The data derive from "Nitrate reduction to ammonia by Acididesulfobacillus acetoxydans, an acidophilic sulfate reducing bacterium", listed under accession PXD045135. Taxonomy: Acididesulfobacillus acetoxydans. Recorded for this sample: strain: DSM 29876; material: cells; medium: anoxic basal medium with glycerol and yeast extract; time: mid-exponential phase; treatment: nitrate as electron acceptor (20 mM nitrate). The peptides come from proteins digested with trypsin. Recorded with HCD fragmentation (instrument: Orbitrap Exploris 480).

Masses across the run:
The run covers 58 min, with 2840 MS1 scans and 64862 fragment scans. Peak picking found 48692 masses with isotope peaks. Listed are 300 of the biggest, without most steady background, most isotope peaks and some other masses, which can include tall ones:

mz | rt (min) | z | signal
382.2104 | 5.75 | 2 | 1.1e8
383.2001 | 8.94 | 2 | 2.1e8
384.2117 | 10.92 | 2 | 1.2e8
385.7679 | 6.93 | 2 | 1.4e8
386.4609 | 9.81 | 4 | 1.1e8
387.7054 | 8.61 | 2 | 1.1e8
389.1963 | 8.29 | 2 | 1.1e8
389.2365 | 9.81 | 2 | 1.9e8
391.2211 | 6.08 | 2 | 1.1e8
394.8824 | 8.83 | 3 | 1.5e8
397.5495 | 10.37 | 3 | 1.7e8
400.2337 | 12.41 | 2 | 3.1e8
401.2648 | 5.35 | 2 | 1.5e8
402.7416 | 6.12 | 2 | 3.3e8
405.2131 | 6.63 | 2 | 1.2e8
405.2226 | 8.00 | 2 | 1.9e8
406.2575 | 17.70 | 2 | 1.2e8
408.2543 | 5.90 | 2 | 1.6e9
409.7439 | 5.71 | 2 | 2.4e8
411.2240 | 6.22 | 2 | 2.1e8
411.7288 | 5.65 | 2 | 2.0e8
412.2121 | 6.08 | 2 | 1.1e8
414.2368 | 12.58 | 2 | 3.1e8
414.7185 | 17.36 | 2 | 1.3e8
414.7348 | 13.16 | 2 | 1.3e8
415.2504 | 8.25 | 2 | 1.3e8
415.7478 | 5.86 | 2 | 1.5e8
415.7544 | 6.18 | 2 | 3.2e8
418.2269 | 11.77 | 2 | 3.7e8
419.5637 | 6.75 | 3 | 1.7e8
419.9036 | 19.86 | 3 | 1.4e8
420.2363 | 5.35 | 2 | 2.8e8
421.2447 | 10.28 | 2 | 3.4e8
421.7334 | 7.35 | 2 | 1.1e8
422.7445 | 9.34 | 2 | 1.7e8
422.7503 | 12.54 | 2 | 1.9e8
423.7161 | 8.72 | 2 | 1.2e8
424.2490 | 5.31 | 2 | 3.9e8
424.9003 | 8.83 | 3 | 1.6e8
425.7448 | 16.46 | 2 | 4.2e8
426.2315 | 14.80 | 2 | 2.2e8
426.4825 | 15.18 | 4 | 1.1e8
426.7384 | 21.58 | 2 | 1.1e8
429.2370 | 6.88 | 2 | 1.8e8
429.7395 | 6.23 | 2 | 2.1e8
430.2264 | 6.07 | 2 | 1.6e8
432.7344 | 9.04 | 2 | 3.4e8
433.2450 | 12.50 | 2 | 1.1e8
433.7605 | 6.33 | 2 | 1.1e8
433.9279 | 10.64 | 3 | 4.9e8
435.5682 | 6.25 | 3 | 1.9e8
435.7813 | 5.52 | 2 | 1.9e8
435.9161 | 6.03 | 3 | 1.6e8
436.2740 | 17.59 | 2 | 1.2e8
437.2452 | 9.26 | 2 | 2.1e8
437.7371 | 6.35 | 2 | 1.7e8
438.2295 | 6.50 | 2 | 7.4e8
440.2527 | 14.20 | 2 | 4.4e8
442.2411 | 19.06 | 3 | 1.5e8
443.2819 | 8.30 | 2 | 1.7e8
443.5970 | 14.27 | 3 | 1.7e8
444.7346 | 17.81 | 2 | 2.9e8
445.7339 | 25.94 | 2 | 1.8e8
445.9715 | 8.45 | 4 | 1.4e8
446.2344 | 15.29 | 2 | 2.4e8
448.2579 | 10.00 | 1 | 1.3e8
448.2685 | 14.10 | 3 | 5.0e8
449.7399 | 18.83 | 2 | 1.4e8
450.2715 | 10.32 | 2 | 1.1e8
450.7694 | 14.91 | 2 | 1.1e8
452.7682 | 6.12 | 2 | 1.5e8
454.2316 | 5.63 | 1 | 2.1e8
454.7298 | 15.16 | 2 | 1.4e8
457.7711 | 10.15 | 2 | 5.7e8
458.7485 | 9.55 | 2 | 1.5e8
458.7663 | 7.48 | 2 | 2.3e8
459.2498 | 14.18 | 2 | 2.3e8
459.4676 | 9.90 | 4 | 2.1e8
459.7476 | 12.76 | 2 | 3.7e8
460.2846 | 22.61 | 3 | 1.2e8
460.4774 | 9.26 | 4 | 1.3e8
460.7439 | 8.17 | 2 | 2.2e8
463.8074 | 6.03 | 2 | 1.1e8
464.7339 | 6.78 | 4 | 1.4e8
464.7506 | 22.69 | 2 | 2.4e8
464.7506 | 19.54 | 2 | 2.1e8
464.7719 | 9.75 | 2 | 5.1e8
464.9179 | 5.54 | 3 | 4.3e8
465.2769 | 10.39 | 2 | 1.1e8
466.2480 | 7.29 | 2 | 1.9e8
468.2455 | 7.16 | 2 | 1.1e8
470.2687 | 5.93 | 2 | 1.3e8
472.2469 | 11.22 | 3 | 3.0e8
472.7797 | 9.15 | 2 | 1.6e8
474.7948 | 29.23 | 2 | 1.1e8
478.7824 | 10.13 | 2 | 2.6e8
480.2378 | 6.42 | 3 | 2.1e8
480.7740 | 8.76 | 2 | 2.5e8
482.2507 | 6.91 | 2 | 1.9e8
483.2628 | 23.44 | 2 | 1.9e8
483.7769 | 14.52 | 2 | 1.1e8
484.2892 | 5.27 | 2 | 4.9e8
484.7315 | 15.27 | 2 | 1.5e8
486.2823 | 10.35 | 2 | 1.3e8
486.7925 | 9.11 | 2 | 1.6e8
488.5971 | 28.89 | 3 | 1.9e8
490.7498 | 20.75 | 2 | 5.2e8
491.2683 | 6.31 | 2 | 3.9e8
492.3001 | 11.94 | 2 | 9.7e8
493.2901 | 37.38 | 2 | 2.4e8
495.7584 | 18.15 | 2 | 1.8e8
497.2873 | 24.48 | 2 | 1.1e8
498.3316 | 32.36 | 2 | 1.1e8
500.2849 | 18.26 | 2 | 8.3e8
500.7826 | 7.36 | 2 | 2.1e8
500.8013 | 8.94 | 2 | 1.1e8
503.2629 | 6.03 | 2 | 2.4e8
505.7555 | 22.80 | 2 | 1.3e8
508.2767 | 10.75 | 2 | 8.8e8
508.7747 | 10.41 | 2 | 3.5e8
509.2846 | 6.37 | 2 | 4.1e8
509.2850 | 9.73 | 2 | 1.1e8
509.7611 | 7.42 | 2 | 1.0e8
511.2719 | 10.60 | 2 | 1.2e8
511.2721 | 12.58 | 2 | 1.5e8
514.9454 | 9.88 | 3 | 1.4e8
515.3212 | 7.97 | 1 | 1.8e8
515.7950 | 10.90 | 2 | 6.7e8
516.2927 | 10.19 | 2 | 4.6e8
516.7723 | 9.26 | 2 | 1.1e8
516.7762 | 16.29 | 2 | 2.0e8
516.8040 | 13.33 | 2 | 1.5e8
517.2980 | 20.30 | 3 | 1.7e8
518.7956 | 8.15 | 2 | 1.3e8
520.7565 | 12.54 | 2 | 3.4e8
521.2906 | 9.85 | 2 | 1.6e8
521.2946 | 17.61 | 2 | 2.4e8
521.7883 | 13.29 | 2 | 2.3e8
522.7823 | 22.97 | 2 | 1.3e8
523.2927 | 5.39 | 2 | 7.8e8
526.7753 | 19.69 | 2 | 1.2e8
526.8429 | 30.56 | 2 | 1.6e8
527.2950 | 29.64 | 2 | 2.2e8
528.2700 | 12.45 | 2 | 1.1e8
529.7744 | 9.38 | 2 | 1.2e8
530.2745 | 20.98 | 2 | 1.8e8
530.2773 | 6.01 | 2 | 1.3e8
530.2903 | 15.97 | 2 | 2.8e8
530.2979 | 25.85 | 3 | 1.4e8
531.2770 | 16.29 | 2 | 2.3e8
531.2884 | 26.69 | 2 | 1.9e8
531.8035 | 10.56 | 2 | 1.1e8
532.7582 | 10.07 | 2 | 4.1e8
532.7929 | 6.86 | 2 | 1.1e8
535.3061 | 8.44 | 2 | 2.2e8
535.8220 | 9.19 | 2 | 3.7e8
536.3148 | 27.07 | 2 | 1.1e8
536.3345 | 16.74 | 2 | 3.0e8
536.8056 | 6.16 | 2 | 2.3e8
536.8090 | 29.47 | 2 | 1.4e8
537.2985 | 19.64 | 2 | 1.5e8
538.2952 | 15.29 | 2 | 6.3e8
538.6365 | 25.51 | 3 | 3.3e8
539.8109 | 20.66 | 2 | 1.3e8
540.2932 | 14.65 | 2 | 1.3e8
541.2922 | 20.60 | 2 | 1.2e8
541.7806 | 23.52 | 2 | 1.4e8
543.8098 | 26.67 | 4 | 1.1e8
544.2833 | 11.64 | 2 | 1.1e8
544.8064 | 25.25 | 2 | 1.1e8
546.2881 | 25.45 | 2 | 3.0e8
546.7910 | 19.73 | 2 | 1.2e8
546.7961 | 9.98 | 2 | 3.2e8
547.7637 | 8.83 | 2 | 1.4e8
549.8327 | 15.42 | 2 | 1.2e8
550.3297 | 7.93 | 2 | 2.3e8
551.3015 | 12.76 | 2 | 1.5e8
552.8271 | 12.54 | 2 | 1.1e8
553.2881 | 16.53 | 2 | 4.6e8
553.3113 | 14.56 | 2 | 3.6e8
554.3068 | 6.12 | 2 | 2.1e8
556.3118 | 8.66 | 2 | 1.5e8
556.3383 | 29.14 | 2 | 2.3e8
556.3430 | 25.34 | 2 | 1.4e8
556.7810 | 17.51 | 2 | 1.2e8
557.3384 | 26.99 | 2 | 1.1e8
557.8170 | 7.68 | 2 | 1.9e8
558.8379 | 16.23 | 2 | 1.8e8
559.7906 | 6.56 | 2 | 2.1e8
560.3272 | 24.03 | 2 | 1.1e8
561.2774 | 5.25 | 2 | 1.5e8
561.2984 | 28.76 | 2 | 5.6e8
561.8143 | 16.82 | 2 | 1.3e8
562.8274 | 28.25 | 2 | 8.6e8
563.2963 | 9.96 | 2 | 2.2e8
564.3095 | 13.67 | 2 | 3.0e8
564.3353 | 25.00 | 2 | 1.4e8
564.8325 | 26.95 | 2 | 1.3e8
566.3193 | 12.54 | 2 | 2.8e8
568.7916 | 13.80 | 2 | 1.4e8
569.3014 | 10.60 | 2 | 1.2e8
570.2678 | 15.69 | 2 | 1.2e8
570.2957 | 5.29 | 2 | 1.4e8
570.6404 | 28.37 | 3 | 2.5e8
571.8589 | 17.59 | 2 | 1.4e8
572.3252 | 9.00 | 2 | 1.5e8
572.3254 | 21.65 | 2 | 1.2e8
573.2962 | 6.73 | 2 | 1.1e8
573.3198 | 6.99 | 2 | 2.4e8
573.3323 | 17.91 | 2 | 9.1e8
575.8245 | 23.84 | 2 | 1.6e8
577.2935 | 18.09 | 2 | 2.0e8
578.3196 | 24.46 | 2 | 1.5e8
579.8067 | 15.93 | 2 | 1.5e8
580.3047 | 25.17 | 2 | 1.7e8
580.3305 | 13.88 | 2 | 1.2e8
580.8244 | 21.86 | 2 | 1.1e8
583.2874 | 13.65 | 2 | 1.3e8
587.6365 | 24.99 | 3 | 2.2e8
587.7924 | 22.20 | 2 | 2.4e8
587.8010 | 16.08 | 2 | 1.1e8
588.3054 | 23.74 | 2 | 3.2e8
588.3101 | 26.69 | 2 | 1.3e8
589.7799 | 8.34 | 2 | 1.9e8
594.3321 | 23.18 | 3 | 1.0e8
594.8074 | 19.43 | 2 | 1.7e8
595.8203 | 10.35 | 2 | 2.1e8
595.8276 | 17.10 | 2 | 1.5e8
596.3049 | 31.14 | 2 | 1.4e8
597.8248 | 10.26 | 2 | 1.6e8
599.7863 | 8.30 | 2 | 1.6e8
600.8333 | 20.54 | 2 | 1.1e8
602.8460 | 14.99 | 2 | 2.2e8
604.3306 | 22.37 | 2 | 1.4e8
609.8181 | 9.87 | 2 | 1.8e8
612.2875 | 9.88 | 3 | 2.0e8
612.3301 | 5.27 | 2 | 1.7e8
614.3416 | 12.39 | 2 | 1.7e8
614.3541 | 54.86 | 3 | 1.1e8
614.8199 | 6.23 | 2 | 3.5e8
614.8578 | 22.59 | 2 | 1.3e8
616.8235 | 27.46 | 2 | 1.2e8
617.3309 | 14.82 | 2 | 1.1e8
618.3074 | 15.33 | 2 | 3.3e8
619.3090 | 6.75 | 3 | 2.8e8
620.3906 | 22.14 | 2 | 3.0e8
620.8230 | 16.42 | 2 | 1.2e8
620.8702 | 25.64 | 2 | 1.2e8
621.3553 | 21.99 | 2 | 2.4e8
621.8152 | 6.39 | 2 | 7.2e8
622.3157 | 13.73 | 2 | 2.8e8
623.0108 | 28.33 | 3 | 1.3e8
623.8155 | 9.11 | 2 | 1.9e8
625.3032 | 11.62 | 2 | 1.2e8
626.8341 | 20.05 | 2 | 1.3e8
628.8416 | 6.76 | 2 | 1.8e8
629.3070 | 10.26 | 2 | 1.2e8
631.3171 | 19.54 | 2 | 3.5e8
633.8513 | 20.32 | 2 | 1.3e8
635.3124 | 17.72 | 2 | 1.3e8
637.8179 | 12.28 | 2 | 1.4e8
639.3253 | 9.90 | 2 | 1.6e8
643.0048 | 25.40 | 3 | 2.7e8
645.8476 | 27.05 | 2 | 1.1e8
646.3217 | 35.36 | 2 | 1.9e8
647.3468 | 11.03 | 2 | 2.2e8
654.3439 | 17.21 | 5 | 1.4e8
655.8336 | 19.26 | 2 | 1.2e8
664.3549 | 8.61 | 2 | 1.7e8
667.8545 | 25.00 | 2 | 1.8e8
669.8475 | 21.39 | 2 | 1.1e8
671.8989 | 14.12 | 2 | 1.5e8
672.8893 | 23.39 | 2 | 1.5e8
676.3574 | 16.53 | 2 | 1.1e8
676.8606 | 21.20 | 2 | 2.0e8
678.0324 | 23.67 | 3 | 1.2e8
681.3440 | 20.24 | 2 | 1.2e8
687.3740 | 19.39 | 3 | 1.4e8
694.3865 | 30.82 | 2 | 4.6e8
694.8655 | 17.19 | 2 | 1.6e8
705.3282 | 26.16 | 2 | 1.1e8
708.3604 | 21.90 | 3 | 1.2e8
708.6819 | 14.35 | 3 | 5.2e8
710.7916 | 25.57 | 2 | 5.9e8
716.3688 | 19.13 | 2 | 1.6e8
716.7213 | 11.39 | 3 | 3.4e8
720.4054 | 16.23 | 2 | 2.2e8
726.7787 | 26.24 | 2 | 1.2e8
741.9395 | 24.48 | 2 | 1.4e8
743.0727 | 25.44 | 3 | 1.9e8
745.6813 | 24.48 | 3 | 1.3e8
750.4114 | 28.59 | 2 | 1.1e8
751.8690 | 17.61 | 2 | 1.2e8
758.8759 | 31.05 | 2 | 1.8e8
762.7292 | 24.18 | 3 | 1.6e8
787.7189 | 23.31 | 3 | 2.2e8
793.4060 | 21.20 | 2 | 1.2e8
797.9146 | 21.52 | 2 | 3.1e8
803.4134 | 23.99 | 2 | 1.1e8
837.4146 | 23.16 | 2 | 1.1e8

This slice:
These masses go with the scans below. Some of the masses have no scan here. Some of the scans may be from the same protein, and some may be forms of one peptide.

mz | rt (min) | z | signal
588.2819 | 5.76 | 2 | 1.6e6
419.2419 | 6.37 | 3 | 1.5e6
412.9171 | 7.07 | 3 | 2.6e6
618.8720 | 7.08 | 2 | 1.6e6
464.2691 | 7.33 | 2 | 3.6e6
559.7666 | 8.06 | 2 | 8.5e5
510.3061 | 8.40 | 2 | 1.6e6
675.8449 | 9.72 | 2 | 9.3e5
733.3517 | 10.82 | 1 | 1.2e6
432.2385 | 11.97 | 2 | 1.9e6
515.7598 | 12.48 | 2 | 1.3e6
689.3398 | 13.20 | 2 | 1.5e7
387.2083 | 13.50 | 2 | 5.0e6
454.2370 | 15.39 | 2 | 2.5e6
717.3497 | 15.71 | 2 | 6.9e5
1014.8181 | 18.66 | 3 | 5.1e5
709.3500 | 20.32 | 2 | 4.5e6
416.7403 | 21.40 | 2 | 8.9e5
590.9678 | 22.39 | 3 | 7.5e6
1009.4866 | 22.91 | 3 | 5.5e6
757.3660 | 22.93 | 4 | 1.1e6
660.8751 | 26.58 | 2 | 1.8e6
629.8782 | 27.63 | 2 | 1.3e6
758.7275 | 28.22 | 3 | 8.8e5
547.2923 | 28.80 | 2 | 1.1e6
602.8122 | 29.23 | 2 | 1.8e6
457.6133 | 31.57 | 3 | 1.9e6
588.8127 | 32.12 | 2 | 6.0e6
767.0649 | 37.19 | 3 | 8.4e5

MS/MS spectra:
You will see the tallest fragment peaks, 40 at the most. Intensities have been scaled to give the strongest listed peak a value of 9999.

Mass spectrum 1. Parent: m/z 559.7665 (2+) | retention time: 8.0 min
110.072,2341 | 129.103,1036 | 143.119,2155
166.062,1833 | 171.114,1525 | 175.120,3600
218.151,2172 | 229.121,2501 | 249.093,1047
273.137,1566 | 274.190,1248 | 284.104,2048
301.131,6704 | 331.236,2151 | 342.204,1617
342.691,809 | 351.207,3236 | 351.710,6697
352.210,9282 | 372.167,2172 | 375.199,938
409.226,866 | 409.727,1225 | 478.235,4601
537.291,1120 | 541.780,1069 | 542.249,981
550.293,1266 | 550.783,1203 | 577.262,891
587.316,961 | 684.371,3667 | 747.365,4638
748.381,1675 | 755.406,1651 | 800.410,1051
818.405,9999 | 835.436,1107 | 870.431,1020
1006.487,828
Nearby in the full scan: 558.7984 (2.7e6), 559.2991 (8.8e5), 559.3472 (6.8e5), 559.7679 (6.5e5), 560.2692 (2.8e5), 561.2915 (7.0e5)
What each peak is: 175.120: y1 | 375.199: y3 | 577.262: y5 | 747.365: y7 | 818.405: y8 | 478.235: y9²⁺ | 301.131: b2 | 372.167: b3 | 273.137: a2 | 110.072: H immonium
Peptide candidates:
  YHAGLSDAER: probable
Protein: DNA helicase RecQ (DEACI_1288, A0A8S0Y2C7)

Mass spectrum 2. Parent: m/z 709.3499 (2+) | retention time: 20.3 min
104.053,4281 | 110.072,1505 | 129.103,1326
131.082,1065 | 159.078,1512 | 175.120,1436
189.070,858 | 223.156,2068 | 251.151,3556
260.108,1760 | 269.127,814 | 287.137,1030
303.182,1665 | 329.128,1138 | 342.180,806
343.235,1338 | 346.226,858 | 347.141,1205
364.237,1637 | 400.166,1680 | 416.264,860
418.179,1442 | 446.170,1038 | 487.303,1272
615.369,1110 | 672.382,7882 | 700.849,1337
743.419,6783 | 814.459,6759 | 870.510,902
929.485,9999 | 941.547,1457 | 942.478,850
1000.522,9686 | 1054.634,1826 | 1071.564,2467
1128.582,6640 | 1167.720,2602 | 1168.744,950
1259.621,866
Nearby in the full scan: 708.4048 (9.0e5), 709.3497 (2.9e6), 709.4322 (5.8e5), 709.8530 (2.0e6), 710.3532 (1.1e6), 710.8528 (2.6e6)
What each peak is: 175.120: y1 | 303.182: y3 | 416.264: y4 | 487.303: y5 | 672.382: y7 | 743.419: y8 | 814.459: y9 | 929.485: y10 | 1000.522: y11 | 1071.564: y12 | 1128.582: y13 | 1259.621: y14 | 159.078: b2 | 347.141: b4 | 418.179: b5 | 329.128: b4-H2O | 400.166: b5-H2O | 131.082: a2 | 189.070: int MG | 260.108: int AMG | 104.053: M immonium
Peptide candidates:
  SAMGAADAAGQALGAR: confident
Protein: O-antigen ligase-related protein (DEACI_0241, A0A8S0Y1L6)
Probably mixed in: HLIIAAGGTGLAPVK [z=2] - 251.151: b2 | 343.235: y3 | 364.237: b3 | 870.510: y10 | 941.547: y11 | 1054.634: y12 | 1167.720: y13

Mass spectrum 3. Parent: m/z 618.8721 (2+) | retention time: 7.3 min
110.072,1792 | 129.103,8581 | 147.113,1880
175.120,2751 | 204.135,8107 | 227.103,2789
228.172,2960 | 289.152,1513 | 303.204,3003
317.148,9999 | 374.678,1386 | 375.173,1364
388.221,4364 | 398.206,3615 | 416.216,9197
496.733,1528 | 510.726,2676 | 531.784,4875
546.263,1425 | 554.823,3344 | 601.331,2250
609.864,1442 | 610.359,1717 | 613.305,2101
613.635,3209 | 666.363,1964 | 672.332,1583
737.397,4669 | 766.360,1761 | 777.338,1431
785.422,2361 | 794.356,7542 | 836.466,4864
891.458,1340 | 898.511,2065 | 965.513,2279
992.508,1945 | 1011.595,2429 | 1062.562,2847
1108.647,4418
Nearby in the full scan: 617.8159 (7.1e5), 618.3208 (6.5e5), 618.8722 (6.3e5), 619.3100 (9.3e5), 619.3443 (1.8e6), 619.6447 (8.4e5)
What each peak is: 147.113: y1 | 672.332: y6 | 785.422: y7 | 898.511: y8 | 1011.595: y9 | 1108.647: y10 | 554.823: y10²⁺ | 129.103: y1-H2O | 388.221: y4-H2O | 609.864: precursor-H2O²⁺ | 610.359: precursor-NH3²⁺ | 110.072: H immonium
Peptide candidates:
  KPLILHESTAK: confident
Protein: PD-(D/E)XK nuclease family transposase (DEACI_2070, A0A8S0W5I3)
Probably mixed in: QADREGHPEVAEAYKR [z=3] - 175.120: y1 | 666.363: y5 | 737.397: y6 | 794.356: b7 | 836.466: y7 | 965.513: y8 | 1062.562: y9

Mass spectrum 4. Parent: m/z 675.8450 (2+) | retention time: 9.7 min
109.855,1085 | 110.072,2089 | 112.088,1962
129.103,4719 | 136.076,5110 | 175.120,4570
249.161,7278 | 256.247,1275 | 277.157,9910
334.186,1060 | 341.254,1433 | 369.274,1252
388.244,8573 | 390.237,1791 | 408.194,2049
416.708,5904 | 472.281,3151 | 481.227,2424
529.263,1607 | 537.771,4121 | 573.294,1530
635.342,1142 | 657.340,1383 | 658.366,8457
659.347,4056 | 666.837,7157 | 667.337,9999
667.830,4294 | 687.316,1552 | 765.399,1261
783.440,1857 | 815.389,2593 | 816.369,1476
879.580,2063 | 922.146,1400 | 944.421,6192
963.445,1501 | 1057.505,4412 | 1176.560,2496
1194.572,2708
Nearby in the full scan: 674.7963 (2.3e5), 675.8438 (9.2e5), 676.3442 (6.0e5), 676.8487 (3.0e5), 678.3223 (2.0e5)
What each peak is: 175.120: y1 | 388.244: y3 | 416.708: y7²⁺ | 481.227: y8²⁺ | 537.771: y9²⁺ | 277.157: b2 | 390.237: b3 | 963.445: b8 | 1176.560: b10 | 687.316: y6-NH3 | 815.389: y7-NH3 | 408.194: y7-NH3²⁺ | 944.421: y8-NH3 | 1057.505: y9-NH3 | 529.263: y9-NH3²⁺ | 249.161: a2 | 666.837: precursor-H2O²⁺ | 667.337: precursor-NH3²⁺ | 112.088: R-NH3 immonium | 136.076: Y immonium
Peptide candidates:
  YLIEQNSDGRR: confident
Protein: DNA helicase RecQ (DEACI_1288, A0A8S0Y2C7)

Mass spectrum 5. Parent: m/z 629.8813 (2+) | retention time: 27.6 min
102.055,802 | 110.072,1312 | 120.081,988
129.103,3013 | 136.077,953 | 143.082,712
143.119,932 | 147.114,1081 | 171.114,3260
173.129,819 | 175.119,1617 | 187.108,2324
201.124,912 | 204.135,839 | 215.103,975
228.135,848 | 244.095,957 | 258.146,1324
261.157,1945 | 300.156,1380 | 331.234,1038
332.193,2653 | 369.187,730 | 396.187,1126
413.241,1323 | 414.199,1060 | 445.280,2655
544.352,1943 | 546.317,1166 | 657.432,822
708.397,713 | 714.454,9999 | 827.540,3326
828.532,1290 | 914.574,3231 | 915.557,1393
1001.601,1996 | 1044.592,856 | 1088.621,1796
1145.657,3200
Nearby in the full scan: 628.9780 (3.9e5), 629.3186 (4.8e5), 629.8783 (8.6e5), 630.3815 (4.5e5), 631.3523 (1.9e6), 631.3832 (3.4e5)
What each peak is: 147.114: y1 | 204.135: y2 | 261.157: y3 | 332.193: y4 | 445.280: y5 | 544.352: y6 | 657.432: y7 | 714.454: y8 | 827.540: y9 | 914.574: y10 | 1001.601: y11 | 1145.657: y13 | 171.114: b2 | 258.146: b3 | 129.103: y1-H2O | 187.108: y2-NH3 | 414.199: b5-H2O | 143.119: a2 | 173.129: int SL-CO | 201.124: int SL
Peptide candidates:
  LGSSSLGLVLAGGK: probable
Protein: Glycosyl transferase, family 1 (DEACI_0193, A0A8S0XUM2)

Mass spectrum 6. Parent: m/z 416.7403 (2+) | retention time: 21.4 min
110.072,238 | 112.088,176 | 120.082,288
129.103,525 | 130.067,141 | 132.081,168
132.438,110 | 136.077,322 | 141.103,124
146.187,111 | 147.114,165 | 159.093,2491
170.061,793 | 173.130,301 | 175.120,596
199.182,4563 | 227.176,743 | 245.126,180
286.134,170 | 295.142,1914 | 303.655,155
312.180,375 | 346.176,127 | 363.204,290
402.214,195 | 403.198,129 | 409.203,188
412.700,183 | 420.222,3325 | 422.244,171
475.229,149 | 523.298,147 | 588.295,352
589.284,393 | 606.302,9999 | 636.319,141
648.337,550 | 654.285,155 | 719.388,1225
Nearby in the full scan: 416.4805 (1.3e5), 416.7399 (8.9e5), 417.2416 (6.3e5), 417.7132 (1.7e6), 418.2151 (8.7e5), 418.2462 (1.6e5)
What each peak is: 175.120: y1 | 363.204: y3 | 420.222: y4 | 606.302: y5 | 303.655: y5²⁺ | 719.388: y6 | 227.176: b2 | 245.126: y2-NH3 | 346.176: y3-NH3 | 402.214: y4-H2O | 403.198: y4-NH3 | 588.295: y5-H2O | 295.142: y5-NH3²⁺ | 199.182: a2 | 112.088: R-NH3 immonium | 159.093: W immonium
Peptide candidates:
  LLWGTSR: confident
Protein: PD-(D/E)XK nuclease family transposase (DEACI_2070, A0A8S0W5I3)

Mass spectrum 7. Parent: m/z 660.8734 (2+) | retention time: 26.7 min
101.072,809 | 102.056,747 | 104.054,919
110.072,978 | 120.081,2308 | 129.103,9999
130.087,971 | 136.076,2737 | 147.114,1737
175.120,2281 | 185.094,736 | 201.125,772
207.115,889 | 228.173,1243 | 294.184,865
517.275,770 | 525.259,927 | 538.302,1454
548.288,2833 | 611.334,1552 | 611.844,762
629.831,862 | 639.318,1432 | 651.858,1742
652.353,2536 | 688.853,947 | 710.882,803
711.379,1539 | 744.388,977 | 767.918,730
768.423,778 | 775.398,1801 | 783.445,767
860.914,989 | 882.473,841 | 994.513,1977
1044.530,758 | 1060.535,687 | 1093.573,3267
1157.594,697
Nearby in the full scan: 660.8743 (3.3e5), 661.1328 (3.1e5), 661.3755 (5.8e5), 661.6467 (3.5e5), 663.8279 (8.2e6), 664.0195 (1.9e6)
What each peak is: 147.114: y1 | 294.184: y2 | 538.302: y4 | 652.353: y5 | 994.513: y8 | 1093.573: y9 | 611.334: y10²⁺ | 228.173: b2 | 783.445: b7 | 129.103: y1-H2O | 130.087: y1-NH3 | 1157.594: b10-NH3 | 651.858: precursor-H2O²⁺ | 120.081: F immonium
Peptide candidates:
  VKVDNLNPFFK: confident
Protein: O-antigen ligase-related protein (DEACI_0241, A0A8S0Y1L6)

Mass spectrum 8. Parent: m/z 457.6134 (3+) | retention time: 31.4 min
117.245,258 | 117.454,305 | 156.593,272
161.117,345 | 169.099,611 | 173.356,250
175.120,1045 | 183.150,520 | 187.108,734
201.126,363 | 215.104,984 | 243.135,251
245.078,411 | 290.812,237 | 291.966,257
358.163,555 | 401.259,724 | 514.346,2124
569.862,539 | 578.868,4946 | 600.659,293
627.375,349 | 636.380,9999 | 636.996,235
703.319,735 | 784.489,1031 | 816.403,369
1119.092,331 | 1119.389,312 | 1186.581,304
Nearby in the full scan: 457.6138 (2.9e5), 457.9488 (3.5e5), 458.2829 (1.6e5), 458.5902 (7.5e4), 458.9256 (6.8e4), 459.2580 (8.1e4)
What each peak is: 175.120: y1 | 401.259: y6²⁺ | 514.346: y8²⁺ | 578.868: y9²⁺ | 636.380: y10²⁺ | 215.104: b2 | 784.489: y6-NH3 | 569.862: y9-H2O²⁺ | 627.375: y10-H2O²⁺ | 187.108: a2 | 243.135: int EL | 245.078: int DE | 358.163: int DEL
Peptide candidates:
  VDELIFLRPIR: confident
Protein: Acyl-CoA hydrolase (DEACI_0894, A0A8S0WEL1)

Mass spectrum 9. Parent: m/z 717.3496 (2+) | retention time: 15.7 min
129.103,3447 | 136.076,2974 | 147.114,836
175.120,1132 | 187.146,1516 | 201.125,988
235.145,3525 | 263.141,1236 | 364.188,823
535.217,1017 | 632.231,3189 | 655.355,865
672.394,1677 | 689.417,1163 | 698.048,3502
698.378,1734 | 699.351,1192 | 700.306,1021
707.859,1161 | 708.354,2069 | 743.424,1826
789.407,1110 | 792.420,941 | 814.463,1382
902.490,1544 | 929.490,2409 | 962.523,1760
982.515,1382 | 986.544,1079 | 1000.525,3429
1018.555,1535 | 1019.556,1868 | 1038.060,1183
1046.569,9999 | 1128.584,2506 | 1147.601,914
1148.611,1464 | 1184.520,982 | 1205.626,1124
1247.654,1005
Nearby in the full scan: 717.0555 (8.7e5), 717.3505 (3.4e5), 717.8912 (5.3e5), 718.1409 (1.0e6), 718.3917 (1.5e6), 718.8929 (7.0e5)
Against scan 2, this peptide measures about 16.00 Da heavier. Shared peaks include that scan's y1, y8, y9, y10, y11 and y13.
What each peak is: 175.120: y1 | 743.424: y8 | 814.463: y9 | 929.490: y10 | 1000.525: y11 | 1128.584: y13 | 655.355: y7-NH3 | 982.515: y11-H2O | 708.354: precursor-H2O²⁺
Peptide candidates:
  SAM[Oxidation]GAADAAGQALGAR: probable
Protein: O-antigen ligase-related protein (DEACI_0241, A0A8S0Y1L6)

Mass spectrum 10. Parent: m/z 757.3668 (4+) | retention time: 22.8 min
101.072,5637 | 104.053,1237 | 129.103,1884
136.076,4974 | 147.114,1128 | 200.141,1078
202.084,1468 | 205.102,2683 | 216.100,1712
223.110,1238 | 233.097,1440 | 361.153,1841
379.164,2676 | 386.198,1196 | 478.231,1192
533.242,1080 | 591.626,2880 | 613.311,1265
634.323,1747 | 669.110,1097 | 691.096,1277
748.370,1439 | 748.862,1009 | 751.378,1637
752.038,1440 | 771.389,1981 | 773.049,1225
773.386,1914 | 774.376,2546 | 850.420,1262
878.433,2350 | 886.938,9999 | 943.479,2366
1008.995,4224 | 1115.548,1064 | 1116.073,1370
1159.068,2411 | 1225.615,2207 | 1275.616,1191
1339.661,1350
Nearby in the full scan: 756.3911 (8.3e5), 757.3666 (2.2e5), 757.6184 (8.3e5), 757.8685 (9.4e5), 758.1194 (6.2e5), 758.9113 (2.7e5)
What each peak is: 147.114: y1 | 634.323: y6 | 771.389: y7 | 386.198: y7²⁺ | 1225.615: y12 | 613.311: y12²⁺ | 1339.661: y13 | 774.376: y15²⁺ | 886.938: y17²⁺ | 591.626: y17³⁺ | 943.479: y18²⁺ | 1008.995: y19²⁺ | 1115.548: y21²⁺ | 1159.068: y22²⁺ | 773.049: y22³⁺ | 850.420: y24³⁺ | 379.164: b3 | 478.231: b4 | 129.103: y1-H2O | 878.433: y17-NH3²⁺ | 233.097: b2-H2O | 361.153: b3-H2O | 223.110: a2 | 202.084: int SN | 216.100: int SQ | 101.072: Q immonium | 104.053: M immonium | 136.076: Y immonium | 773.386: y22³⁺+i
Peptide candidates:
  YSQVTMSNVMLPQHANPSGNVHGGEIMK: probable
Protein: Acyl-CoA hydrolase (DEACI_0894, A0A8S0WEL1)

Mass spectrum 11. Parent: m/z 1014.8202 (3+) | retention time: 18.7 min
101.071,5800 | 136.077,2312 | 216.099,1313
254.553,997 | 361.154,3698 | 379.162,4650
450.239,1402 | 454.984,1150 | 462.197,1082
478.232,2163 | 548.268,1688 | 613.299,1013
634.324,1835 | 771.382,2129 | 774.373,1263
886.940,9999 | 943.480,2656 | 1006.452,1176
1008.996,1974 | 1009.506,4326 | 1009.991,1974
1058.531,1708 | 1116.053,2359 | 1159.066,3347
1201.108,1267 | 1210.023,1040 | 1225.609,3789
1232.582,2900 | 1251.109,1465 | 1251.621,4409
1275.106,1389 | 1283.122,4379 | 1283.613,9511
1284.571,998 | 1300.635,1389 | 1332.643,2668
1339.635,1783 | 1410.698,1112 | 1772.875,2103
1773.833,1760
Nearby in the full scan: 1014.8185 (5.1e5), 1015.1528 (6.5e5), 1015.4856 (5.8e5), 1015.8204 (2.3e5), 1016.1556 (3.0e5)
Compared with scan 10, this peptide measures about 16.00 Da heavier. Recurring here: scan 10's y12, y12²⁺, y13, y15²⁺, y17²⁺, y18²⁺, y19²⁺ and y22²⁺.
What each peak is: 634.324: y6 | 771.382: y7 | 1225.609: y12 | 613.299: y12²⁺ | 1339.635: y13 | 1410.698: y14 | 774.373: y15²⁺ | 1772.875: y17 | 886.940: y17²⁺ | 943.480: y18²⁺ | 1008.996: y19²⁺ | 1058.531: y20²⁺ | 1159.066: y22²⁺ | 1232.582: y23²⁺ | 1283.122: y24²⁺ | 1332.643: y25²⁺ | 379.162: b3 | 478.232: b4 | 1251.109: y24-CH4SO²⁺ | 361.154: b3-H2O | 450.239: a4 | 216.099: int SQ | 101.071: Q immonium | 136.077: Y immonium | 1009.506: y19²⁺+i | 1283.613: y24²⁺+i
Peptide candidates:
  YSQVTM[Oxidation]SNVMLPQHANPSGNVHGGEIMK: confident
Protein: Acyl-CoA hydrolase (DEACI_0894, A0A8S0WEL1)

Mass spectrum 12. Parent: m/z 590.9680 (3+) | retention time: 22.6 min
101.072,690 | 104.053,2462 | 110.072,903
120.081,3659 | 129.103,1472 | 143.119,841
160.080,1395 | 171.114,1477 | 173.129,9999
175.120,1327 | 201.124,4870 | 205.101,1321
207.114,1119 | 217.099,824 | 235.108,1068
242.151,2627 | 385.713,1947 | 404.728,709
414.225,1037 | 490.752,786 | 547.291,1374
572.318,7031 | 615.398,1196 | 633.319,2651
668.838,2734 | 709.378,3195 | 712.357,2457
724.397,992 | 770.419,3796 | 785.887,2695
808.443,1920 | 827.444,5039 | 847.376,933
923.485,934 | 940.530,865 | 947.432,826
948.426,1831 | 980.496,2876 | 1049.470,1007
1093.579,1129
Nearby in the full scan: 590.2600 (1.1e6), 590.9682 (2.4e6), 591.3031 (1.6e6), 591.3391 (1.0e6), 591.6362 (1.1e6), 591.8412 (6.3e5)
What each peak is: 175.120: y1 | 572.318: y5 | 709.378: y6 | 808.443: y7 | 404.728: y7²⁺ | 980.496: y9 | 490.752: y9²⁺ | 1093.579: y10 | 547.291: y10²⁺ | 633.319: y12²⁺ | 668.838: y13²⁺ | 712.357: y14²⁺ | 785.887: y15²⁺ | 201.124: b2 | 173.129: a2 | 207.114: int FS-CO | 217.099: int FS-H2O | 235.108: int FS | 110.072: H immonium | 120.081: F immonium
Peptide candidates:
  TVFSAGDLGDVHPNSVR: confident
Protein: L-serine deaminase (DEACI_0847, A0A8S0WQN3)
Probably mixed in: GLALGPGGAELAR [z=2] - 171.114: b2 | 242.151: b3 | 770.419: y8 | 827.444: y9 | 940.530: y10

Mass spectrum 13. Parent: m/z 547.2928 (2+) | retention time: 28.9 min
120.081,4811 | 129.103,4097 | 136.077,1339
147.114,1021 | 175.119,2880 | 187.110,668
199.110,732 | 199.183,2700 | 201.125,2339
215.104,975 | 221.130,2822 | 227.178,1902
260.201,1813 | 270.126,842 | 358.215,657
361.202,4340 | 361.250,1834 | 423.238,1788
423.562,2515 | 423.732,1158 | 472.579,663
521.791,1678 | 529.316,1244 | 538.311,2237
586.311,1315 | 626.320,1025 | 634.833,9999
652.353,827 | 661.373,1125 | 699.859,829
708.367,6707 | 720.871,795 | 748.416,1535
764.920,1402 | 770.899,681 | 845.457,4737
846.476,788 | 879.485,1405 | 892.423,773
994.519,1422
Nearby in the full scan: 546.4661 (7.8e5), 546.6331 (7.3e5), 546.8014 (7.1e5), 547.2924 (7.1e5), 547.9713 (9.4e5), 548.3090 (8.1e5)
Relative to scan 7, this peptide measures about 227.16 Da lighter. Recurring here: scan 7's y1, y4, y5 and y8.
What each peak is: 147.114: y1 | 538.311: y4 | 652.353: y5 | 879.485: y7 | 994.519: y8 | 215.104: b2 | 129.103: y1-H2O | 748.416: y6-NH3 | 187.110: a2 | 120.081: F immonium
Peptide candidates:
  VDNLNPFFK: confident
Protein: O-antigen ligase-related protein (DEACI_0241, A0A8S0Y1L6)

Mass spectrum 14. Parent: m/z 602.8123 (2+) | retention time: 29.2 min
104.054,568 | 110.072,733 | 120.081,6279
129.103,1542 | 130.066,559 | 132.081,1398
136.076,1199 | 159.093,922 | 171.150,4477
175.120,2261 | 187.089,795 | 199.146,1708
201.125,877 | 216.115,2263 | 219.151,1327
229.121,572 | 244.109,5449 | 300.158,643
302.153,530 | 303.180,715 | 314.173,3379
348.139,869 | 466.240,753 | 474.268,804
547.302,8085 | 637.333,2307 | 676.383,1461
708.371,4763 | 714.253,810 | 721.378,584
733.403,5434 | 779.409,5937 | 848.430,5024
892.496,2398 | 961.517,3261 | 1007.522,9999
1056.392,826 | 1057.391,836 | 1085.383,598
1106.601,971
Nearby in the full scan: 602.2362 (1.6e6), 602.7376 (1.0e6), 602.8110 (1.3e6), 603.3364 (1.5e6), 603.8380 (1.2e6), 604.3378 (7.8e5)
What each peak is: 175.120: y1 | 303.180: y2 | 466.240: y3 | 676.383: y5 | 733.403: y6 | 848.430: y7 | 961.517: y8 | 244.109: b2 | 721.378: b7-H2O | 216.115: a2 | 136.076: Y immonium | 159.093: W immonium
Peptide candidates:
  GWLDGPIYQR: confident
Protein: Glycosyl transferase, family 1 (DEACI_0193, A0A8S0XUM2)
Probably mixed in: VVDLAAYVAER [z=2] - 199.146: b2 | 314.173: b3 | 474.268: y4 | 637.333: y5 | 708.371: y6 | 779.409: y7 | 892.496: y8 | 1007.522: y9

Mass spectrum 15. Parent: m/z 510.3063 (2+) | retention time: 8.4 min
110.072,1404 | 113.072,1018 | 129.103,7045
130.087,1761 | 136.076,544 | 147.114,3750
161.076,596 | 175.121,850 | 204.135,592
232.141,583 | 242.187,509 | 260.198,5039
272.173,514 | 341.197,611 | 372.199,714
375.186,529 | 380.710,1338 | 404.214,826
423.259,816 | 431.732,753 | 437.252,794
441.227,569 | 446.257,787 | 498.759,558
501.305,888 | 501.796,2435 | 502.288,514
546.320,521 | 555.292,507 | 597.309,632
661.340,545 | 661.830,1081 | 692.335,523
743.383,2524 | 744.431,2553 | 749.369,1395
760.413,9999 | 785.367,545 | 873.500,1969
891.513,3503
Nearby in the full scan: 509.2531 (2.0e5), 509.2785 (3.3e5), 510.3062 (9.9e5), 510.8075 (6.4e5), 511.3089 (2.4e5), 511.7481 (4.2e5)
What each peak is: 147.114: y1 | 260.198: y2 | 744.431: y6 | 891.513: y7 | 446.257: y7²⁺ | 546.320: b4 | 760.413: b6 | 380.710: b6²⁺ | 873.500: b7 | 437.252: b7²⁺ | 129.103: y1-H2O | 130.087: y1-NH3 | 242.187: y2-H2O | 372.199: b3-H2O | 743.383: b6-NH3 | 501.305: precursor-H2O²⁺ | 501.796: precursor-NH3²⁺
Peptide candidates:
  KFNRVDLK: confident
Protein: PD-(D/E)XK nuclease family transposase (DEACI_2070, A0A8S0W5I3)

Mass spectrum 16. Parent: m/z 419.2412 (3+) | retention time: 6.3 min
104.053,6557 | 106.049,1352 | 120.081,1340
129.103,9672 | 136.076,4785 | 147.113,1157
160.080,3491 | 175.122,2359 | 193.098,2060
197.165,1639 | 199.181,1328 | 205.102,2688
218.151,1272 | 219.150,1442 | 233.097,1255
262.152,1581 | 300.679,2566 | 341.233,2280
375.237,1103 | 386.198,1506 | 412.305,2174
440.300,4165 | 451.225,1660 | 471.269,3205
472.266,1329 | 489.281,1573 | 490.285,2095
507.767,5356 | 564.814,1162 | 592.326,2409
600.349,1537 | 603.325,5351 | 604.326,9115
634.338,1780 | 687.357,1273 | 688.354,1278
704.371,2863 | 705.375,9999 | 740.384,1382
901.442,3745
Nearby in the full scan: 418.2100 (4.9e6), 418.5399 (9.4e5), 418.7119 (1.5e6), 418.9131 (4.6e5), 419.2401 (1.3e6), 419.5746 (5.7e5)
What each peak is: 147.113: y1 | 218.151: y2 | 600.349: y5 | 300.679: y5²⁺ | 901.442: y8 | 451.225: y8²⁺ | 507.767: y9²⁺ | 129.103: y1-H2O
Peptide candidates:
  KILGDEPREAK: confident
Protein: L-serine deaminase (DEACI_0847, A0A8S0WQN3)

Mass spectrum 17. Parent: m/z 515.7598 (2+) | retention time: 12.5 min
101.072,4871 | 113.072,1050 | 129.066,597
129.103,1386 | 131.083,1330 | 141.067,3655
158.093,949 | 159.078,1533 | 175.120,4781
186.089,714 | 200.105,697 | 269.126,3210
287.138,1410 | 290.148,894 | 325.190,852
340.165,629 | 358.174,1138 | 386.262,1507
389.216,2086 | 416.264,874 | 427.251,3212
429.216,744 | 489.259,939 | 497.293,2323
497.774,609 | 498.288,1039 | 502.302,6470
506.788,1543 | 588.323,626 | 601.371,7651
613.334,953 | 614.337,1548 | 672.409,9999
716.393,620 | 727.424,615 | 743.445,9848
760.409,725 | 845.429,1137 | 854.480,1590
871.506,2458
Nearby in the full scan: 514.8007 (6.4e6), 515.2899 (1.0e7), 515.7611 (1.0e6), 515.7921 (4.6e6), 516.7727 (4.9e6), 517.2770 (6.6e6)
What each peak is: 175.120: y1 | 489.259: y3 | 588.323: y4 | 716.393: y5 | 845.429: y6 | 186.089: b2 | 158.093: a2 | 287.138: a3 | 101.072: Q immonium
Peptide candidates:
  GQEQVWQR: probable
Protein: DNA helicase RecQ (DEACI_1288, A0A8S0Y2C7)
Probably mixed in: GTQAAVLVDR [z=2] - 159.078: b2 | 290.148: y2 | 358.174: b4 | 389.216: y3 | 502.302: y4 | 601.371: y5 | 672.409: y6 | 743.445: y7 | 871.506: y8

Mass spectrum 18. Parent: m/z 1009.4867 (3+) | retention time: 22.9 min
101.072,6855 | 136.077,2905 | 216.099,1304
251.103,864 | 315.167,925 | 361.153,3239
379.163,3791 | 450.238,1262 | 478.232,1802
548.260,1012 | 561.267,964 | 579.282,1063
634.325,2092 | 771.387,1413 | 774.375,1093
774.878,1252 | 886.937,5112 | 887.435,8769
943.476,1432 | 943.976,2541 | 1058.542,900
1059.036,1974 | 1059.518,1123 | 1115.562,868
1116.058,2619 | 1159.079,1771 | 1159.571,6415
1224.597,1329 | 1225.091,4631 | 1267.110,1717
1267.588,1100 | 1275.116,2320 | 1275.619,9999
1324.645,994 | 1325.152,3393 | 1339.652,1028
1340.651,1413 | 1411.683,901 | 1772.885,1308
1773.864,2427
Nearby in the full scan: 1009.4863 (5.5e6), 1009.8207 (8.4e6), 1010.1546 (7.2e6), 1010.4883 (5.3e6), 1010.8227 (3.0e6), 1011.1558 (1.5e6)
The same neutral mass as scan 10, at another charge and at about the same time. Recurring here: scan 10's y6, y7, y13, y15²⁺, y17²⁺, y18²⁺, y21²⁺ and y22²⁺.
What each peak is: 634.325: y6 | 771.387: y7 | 1339.652: y13 | 774.375: y15²⁺ | 1772.885: y17 | 886.937: y17²⁺ | 943.476: y18²⁺ | 1058.542: y20²⁺ | 1115.562: y21²⁺ | 1159.079: y22²⁺ | 1224.597: y23²⁺ | 1275.116: y24²⁺ | 1324.645: y25²⁺ | 251.103: b2 | 379.163: b3 | 478.232: b4 | 579.282: b5 | 361.153: b3-H2O | 561.267: b5-H2O | 450.238: a4 | 315.167: int SQV | 548.260: int PQHAN | 101.072: Q immonium | 136.077: Y immonium | 774.878: y15²⁺+i | 887.435: y17²⁺+i | 943.976: y18²⁺+i | 1059.036: y20²⁺+i | 1340.651: y13+i
Peptide candidates:
  YSQVTMSNVMLPQHANPSGNVHGGEIMK: probable
Protein: Acyl-CoA hydrolase (DEACI_0894, A0A8S0WEL1)

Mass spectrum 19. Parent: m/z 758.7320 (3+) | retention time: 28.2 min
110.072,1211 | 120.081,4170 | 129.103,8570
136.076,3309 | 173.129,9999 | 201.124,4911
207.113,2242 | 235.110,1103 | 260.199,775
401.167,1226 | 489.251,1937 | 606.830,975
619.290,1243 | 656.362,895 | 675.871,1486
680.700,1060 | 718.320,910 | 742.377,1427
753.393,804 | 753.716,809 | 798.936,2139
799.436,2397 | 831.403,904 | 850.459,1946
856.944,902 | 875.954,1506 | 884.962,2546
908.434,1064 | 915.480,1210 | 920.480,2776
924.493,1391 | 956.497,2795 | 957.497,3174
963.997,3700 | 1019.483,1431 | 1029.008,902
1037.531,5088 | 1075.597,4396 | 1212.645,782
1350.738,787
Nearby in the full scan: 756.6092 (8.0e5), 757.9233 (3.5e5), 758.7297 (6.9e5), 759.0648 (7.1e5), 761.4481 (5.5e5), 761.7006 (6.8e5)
Compared with scan 12, this peptide measures about 503.29 Da heavier. Shared peaks include scan 12's b2. Moved by the same mass, divided by the ion's charge: scan 12's y5 to 1075.597 (y9 here), y6 to 1212.645 (y10 here), y7²⁺ to 656.362 (y11²⁺ here), y10²⁺ to 798.936 (y14²⁺ here), y12²⁺ to 884.962 (y16²⁺ here).
What each peak is: 260.199: y2 | 1075.597: y9 | 1212.645: y10 | 606.830: y10²⁺ | 656.362: y11²⁺ | 742.377: y13²⁺ | 798.936: y14²⁺ | 884.962: y16²⁺ | 920.480: y17²⁺ | 963.997: y18²⁺ | 1037.531: y19²⁺ | 201.124: b2 | 129.103: y1-H2O | 875.954: y16-H2O²⁺ | 1029.008: y19-NH3²⁺ | 173.129: a2 | 207.113: int FS-CO | 235.110: int FS | 401.167: int DLGD | 110.072: H immonium | 120.081: F immonium | 799.436: y14²⁺+i
Peptide candidates:
  TVFSAGDLGDVHPNSVRFDLK: probable
Protein: L-serine deaminase (DEACI_0847, A0A8S0WQN3)

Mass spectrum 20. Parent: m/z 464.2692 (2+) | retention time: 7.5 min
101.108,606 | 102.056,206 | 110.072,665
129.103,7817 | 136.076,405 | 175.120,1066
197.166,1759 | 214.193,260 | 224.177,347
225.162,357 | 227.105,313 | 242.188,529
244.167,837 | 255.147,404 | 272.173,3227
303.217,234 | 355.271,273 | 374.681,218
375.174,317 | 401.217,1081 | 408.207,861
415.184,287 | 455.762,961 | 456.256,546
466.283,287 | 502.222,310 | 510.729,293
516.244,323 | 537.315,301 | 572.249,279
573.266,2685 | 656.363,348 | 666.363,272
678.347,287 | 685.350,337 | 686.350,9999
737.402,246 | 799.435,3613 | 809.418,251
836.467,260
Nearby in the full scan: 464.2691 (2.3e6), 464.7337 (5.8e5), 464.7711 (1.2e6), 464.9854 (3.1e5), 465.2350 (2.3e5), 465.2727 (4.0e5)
What each peak is: 175.120: y1 | 272.173: y2 | 401.217: y3 | 516.244: y4 | 573.266: y5 | 686.350: y6 | 799.435: y7 | 242.188: b2 | 355.271: b3 | 656.363: b6 | 255.147: y2-NH3 | 224.177: b2-H2O | 225.162: b2-NH3 | 101.108: a1 | 214.193: a2 | 227.105: int EP | 415.184: int LGDE | 102.056: E immonium
Peptide candidates:
  KILGDEPR: confident
Protein: L-serine deaminase (DEACI_0847, A0A8S0WQN3)
Probably mixed in: QADREGHPEVAEAYKR [z=4] - 303.217: y2 | 537.315: y4 | 666.363: y5 | 737.402: y6 | 836.467: y7

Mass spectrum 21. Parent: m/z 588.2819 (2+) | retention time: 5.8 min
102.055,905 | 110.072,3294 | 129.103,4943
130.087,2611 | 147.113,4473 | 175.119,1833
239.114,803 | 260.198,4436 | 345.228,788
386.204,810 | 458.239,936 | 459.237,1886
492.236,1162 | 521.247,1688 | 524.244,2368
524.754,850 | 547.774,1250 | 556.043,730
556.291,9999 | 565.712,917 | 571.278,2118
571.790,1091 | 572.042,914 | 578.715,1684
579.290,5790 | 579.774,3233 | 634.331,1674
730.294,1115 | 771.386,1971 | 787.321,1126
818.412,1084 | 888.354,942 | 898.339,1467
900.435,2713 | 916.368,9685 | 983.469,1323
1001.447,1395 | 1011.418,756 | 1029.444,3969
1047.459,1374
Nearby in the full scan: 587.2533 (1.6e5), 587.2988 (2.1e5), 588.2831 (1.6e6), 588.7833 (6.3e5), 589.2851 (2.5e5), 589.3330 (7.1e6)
What each peak is: 147.113: y1 | 260.198: y2 | 459.237: y8²⁺ | 730.294: b6 | 787.321: b7 | 916.368: b8 | 1029.444: b9 | 129.103: y1-H2O | 130.087: y1-NH3 | 900.435: y8-NH3 | 898.339: b8-H2O | 1011.418: b9-H2O | 102.055: a1 | 1001.447: a9 | 579.774: precursor-NH3²⁺
Peptide candidates:
  EEGREEGELK: confident
Protein: PD-(D/E)XK nuclease family transposase (DEACI_2070, A0A8S0W5I3)

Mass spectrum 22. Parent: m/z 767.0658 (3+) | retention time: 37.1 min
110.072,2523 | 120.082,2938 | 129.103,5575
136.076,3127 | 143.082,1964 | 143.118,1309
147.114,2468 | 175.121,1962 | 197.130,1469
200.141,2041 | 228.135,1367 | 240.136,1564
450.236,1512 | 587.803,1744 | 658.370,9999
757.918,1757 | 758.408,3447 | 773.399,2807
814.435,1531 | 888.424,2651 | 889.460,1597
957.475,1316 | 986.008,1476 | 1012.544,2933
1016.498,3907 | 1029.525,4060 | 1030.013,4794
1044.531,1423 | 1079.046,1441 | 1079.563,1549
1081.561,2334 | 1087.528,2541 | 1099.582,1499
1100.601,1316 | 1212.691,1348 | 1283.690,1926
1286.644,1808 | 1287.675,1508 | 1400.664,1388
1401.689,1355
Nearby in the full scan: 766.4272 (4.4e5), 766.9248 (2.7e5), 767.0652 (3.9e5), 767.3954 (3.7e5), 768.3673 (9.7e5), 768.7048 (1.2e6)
What each peak is: 175.121: y1 | 658.370: y5 | 773.399: y6 | 888.424: y7 | 1016.498: y8 | 1087.528: y9 | 814.435: y14²⁺ | 986.008: y17²⁺ | 1029.525: y18²⁺ | 1079.046: y19²⁺ | 143.082: b2 | 450.236: b9²⁺ | 1012.544: b10 | 1099.582: b11 | 1283.690: b13 | 1081.561: b11-H2O
Peptide candidates:
  AAVSDIDRAISLAQDDPSLWR: confident
Protein: O-antigen ligase-related protein (DEACI_0241, A0A8S0Y1L6)

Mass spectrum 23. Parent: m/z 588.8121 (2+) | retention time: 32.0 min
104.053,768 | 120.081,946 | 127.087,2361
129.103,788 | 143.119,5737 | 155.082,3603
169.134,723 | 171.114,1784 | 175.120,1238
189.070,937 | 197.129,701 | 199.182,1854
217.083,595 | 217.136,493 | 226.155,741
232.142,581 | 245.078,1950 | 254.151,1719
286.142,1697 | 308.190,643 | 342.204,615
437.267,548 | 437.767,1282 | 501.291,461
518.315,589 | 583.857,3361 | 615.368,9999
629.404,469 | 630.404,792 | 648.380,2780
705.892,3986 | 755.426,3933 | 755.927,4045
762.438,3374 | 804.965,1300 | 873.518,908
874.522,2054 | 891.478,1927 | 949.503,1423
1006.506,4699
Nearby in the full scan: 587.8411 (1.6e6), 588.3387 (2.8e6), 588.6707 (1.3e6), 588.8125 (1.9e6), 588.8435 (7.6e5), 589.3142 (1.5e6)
What each peak is: 175.120: y1 | 518.315: y4 | 615.368: y5 | 308.190: y5²⁺ | 762.438: y6 | 891.478: y7 | 1006.506: y8 | 171.114: b2 | 286.142: b3 | 501.291: y4-NH3 | 143.119: a2 | 169.134: int PV-CO | 197.129: int PV | 217.083: int DE-CO | 245.078: int DE | 104.053: M immonium | 120.081: F immonium
Peptide candidates:
  GIDEFPVMLR: confident
Protein: L-serine deaminase (DEACI_0847, A0A8S0WQN3)

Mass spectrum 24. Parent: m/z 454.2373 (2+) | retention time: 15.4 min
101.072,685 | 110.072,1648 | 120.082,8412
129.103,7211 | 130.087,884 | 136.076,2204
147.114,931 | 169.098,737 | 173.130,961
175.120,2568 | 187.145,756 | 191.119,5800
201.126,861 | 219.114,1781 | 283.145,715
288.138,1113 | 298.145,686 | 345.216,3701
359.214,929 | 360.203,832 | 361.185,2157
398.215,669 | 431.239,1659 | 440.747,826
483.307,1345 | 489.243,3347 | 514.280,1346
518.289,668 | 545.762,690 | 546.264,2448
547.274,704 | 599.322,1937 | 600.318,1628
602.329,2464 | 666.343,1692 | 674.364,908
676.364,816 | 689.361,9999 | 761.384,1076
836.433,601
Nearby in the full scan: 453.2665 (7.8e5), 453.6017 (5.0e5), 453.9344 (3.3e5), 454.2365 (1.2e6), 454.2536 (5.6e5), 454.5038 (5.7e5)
What each peak is: 175.120: y1 | 361.185: y3 | 489.243: y4 | 602.329: y5 | 689.361: y6 | 836.433: y7 | 219.114: b2 | 288.138: b3-H2O | 191.119: a2 | 173.130: int SL-CO | 201.126: int SL | 101.072: Q immonium | 120.082: F immonium
Peptide candidates:
  AFSLQGER: confident
Protein: O-antigen ligase-related protein (DEACI_0241, A0A8S0Y1L6)
Probably mixed in: LVRNPHYFLKDAQGR [z=4] - 360.203: y3 | 431.239: y4 | 483.307: b4 | 546.264: y5 | 674.364: y6

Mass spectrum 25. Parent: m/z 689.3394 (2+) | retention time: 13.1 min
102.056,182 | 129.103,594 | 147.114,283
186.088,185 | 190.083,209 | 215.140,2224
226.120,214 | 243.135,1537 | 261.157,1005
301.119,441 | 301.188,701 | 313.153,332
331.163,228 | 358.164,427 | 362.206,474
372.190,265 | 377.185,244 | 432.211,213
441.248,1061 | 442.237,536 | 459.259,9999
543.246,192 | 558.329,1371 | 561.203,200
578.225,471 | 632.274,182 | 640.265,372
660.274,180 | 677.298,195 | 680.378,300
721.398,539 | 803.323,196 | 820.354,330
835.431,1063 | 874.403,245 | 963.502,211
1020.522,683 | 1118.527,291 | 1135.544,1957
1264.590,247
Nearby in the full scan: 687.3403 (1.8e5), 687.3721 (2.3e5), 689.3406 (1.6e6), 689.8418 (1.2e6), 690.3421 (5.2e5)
What each peak is: 147.114: y1 | 261.157: y2 | 362.206: y3 | 459.259: y4 | 558.329: y5 | 721.398: y6 | 835.431: y7 | 963.502: y8 | 1020.522: y9 | 1135.544: y10 | 1264.590: y11 | 243.135: b2 | 358.164: b3 | 543.246: b5 | 820.354: b7 | 129.103: y1-H2O | 441.248: y4-H2O | 442.237: y4-NH3 | 1118.527: y10-NH3 | 640.265: b6-NH3 | 803.323: b7-NH3 | 215.140: a2 | 186.088: int GQ | 301.119: int DGQ | 313.153: int PTN | 377.185: int NYV | 102.056: E immonium
Peptide candidates:
  LEDGQNYVPTNK: confident
Protein: 5TM C-terminal transporter carbon starvation CstA (DEACI_1102, A0A8S0W7A3)

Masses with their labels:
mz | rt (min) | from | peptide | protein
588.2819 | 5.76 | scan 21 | EEGREEGELK | PD-(D/E)XK nuclease family transposase (A0A8S0W5I3)
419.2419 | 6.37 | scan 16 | KILGDEPREAK | L-serine deaminase (A0A8S0WQN3)
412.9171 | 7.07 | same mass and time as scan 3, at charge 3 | KPLILHESTAK | PD-(D/E)XK nuclease family transposase (A0A8S0W5I3)
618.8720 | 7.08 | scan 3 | KPLILHESTAK | PD-(D/E)XK nuclease family transposase (A0A8S0W5I3)
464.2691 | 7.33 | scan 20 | KILGDEPR | L-serine deaminase (A0A8S0WQN3)
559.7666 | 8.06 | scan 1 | YHAGLSDAER | DNA helicase RecQ (A0A8S0Y2C7)
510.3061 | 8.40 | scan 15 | KFNRVDLK | PD-(D/E)XK nuclease family transposase (A0A8S0W5I3)
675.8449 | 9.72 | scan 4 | YLIEQNSDGRR | DNA helicase RecQ (A0A8S0Y2C7)
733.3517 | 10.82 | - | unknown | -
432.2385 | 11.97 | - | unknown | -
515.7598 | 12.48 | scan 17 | GQEQVWQR | DNA helicase RecQ (A0A8S0Y2C7)
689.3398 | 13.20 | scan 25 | LEDGQNYVPTNK | 5TM C-terminal transporter carbon starvation CstA (A0A8S0W7A3)
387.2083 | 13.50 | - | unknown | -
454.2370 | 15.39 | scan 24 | AFSLQGER | O-antigen ligase-related protein (A0A8S0Y1L6)
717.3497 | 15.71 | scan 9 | SAM[Oxidation]GAADAAGQALGAR | O-antigen ligase-related protein (A0A8S0Y1L6)
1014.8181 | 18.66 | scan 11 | YSQVTM[Oxidation]SNVMLPQHANPSGNVHGGEIMK | Acyl-CoA hydrolase (A0A8S0WEL1)
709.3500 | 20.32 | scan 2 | SAMGAADAAGQALGAR | O-antigen ligase-related protein (A0A8S0Y1L6)
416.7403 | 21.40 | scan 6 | LLWGTSR | PD-(D/E)XK nuclease family transposase (A0A8S0W5I3)
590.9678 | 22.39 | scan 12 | TVFSAGDLGDVHPNSVR | L-serine deaminase (A0A8S0WQN3)
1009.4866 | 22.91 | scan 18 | YSQVTMSNVMLPQHANPSGNVHGGEIMK | Acyl-CoA hydrolase (A0A8S0WEL1)
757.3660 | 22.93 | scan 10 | YSQVTMSNVMLPQHANPSGNVHGGEIMK | Acyl-CoA hydrolase (A0A8S0WEL1)
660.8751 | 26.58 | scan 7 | VKVDNLNPFFK | O-antigen ligase-related protein (A0A8S0Y1L6)
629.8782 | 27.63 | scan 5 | LGSSSLGLVLAGGK | Glycosyl transferase, family 1 (A0A8S0XUM2)
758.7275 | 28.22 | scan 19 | TVFSAGDLGDVHPNSVRFDLK | L-serine deaminase (A0A8S0WQN3)
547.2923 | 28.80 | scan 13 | VDNLNPFFK | O-antigen ligase-related protein (A0A8S0Y1L6)
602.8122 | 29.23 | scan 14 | GWLDGPIYQR | Glycosyl transferase, family 1 (A0A8S0XUM2)
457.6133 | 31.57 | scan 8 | VDELIFLRPIR | Acyl-CoA hydrolase (A0A8S0WEL1)
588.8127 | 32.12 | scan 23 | GIDEFPVMLR | L-serine deaminase (A0A8S0WQN3)
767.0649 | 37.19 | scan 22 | AAVSDIDRAISLAQDDPSLWR | O-antigen ligase-related protein (A0A8S0Y1L6)

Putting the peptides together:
- Scans 1, 4 and 17: 3 peptides of DNA helicase RecQ (DEACI_1288, A0A8S0Y2C7). These scans cover residues 260-269, 344-354 and 499-506 of its 606 residues.
- Scans 2, 7, 9, 13, 22 and 24: 5 peptides of O-antigen ligase-related protein (DEACI_0241, A0A8S0Y1L6). These scans cover residues 468-475, 565-580, 625-645 and 717-727 of its 820 residues.
- Scans 3, 6, 15 and 21: 4 peptides of PD-(D/E)XK nuclease family transposase (DEACI_2070, A0A8S0W5I3). These scans cover residues 56-63, 88-94, 147-157 and 249-258 of its 295 residues.
- Scans 5 and 14: 2 peptides of Glycosyl transferase, family 1 (DEACI_0193, A0A8S0XUM2). These scans cover residues 227-250 of its 380 residues.
- Scans 8, 10, 11 and 18: 2 peptides of Acyl-CoA hydrolase (DEACI_0894, A0A8S0WEL1). These scans cover residues 8-35 and 58-68 of its 164 residues.
- Scans 12, 16, 19, 20 and 23: 5 peptides of L-serine deaminase (DEACI_0847, A0A8S0WQN3). These scans cover residues 34-44, 92-112 and 135-144 of its 223 residues.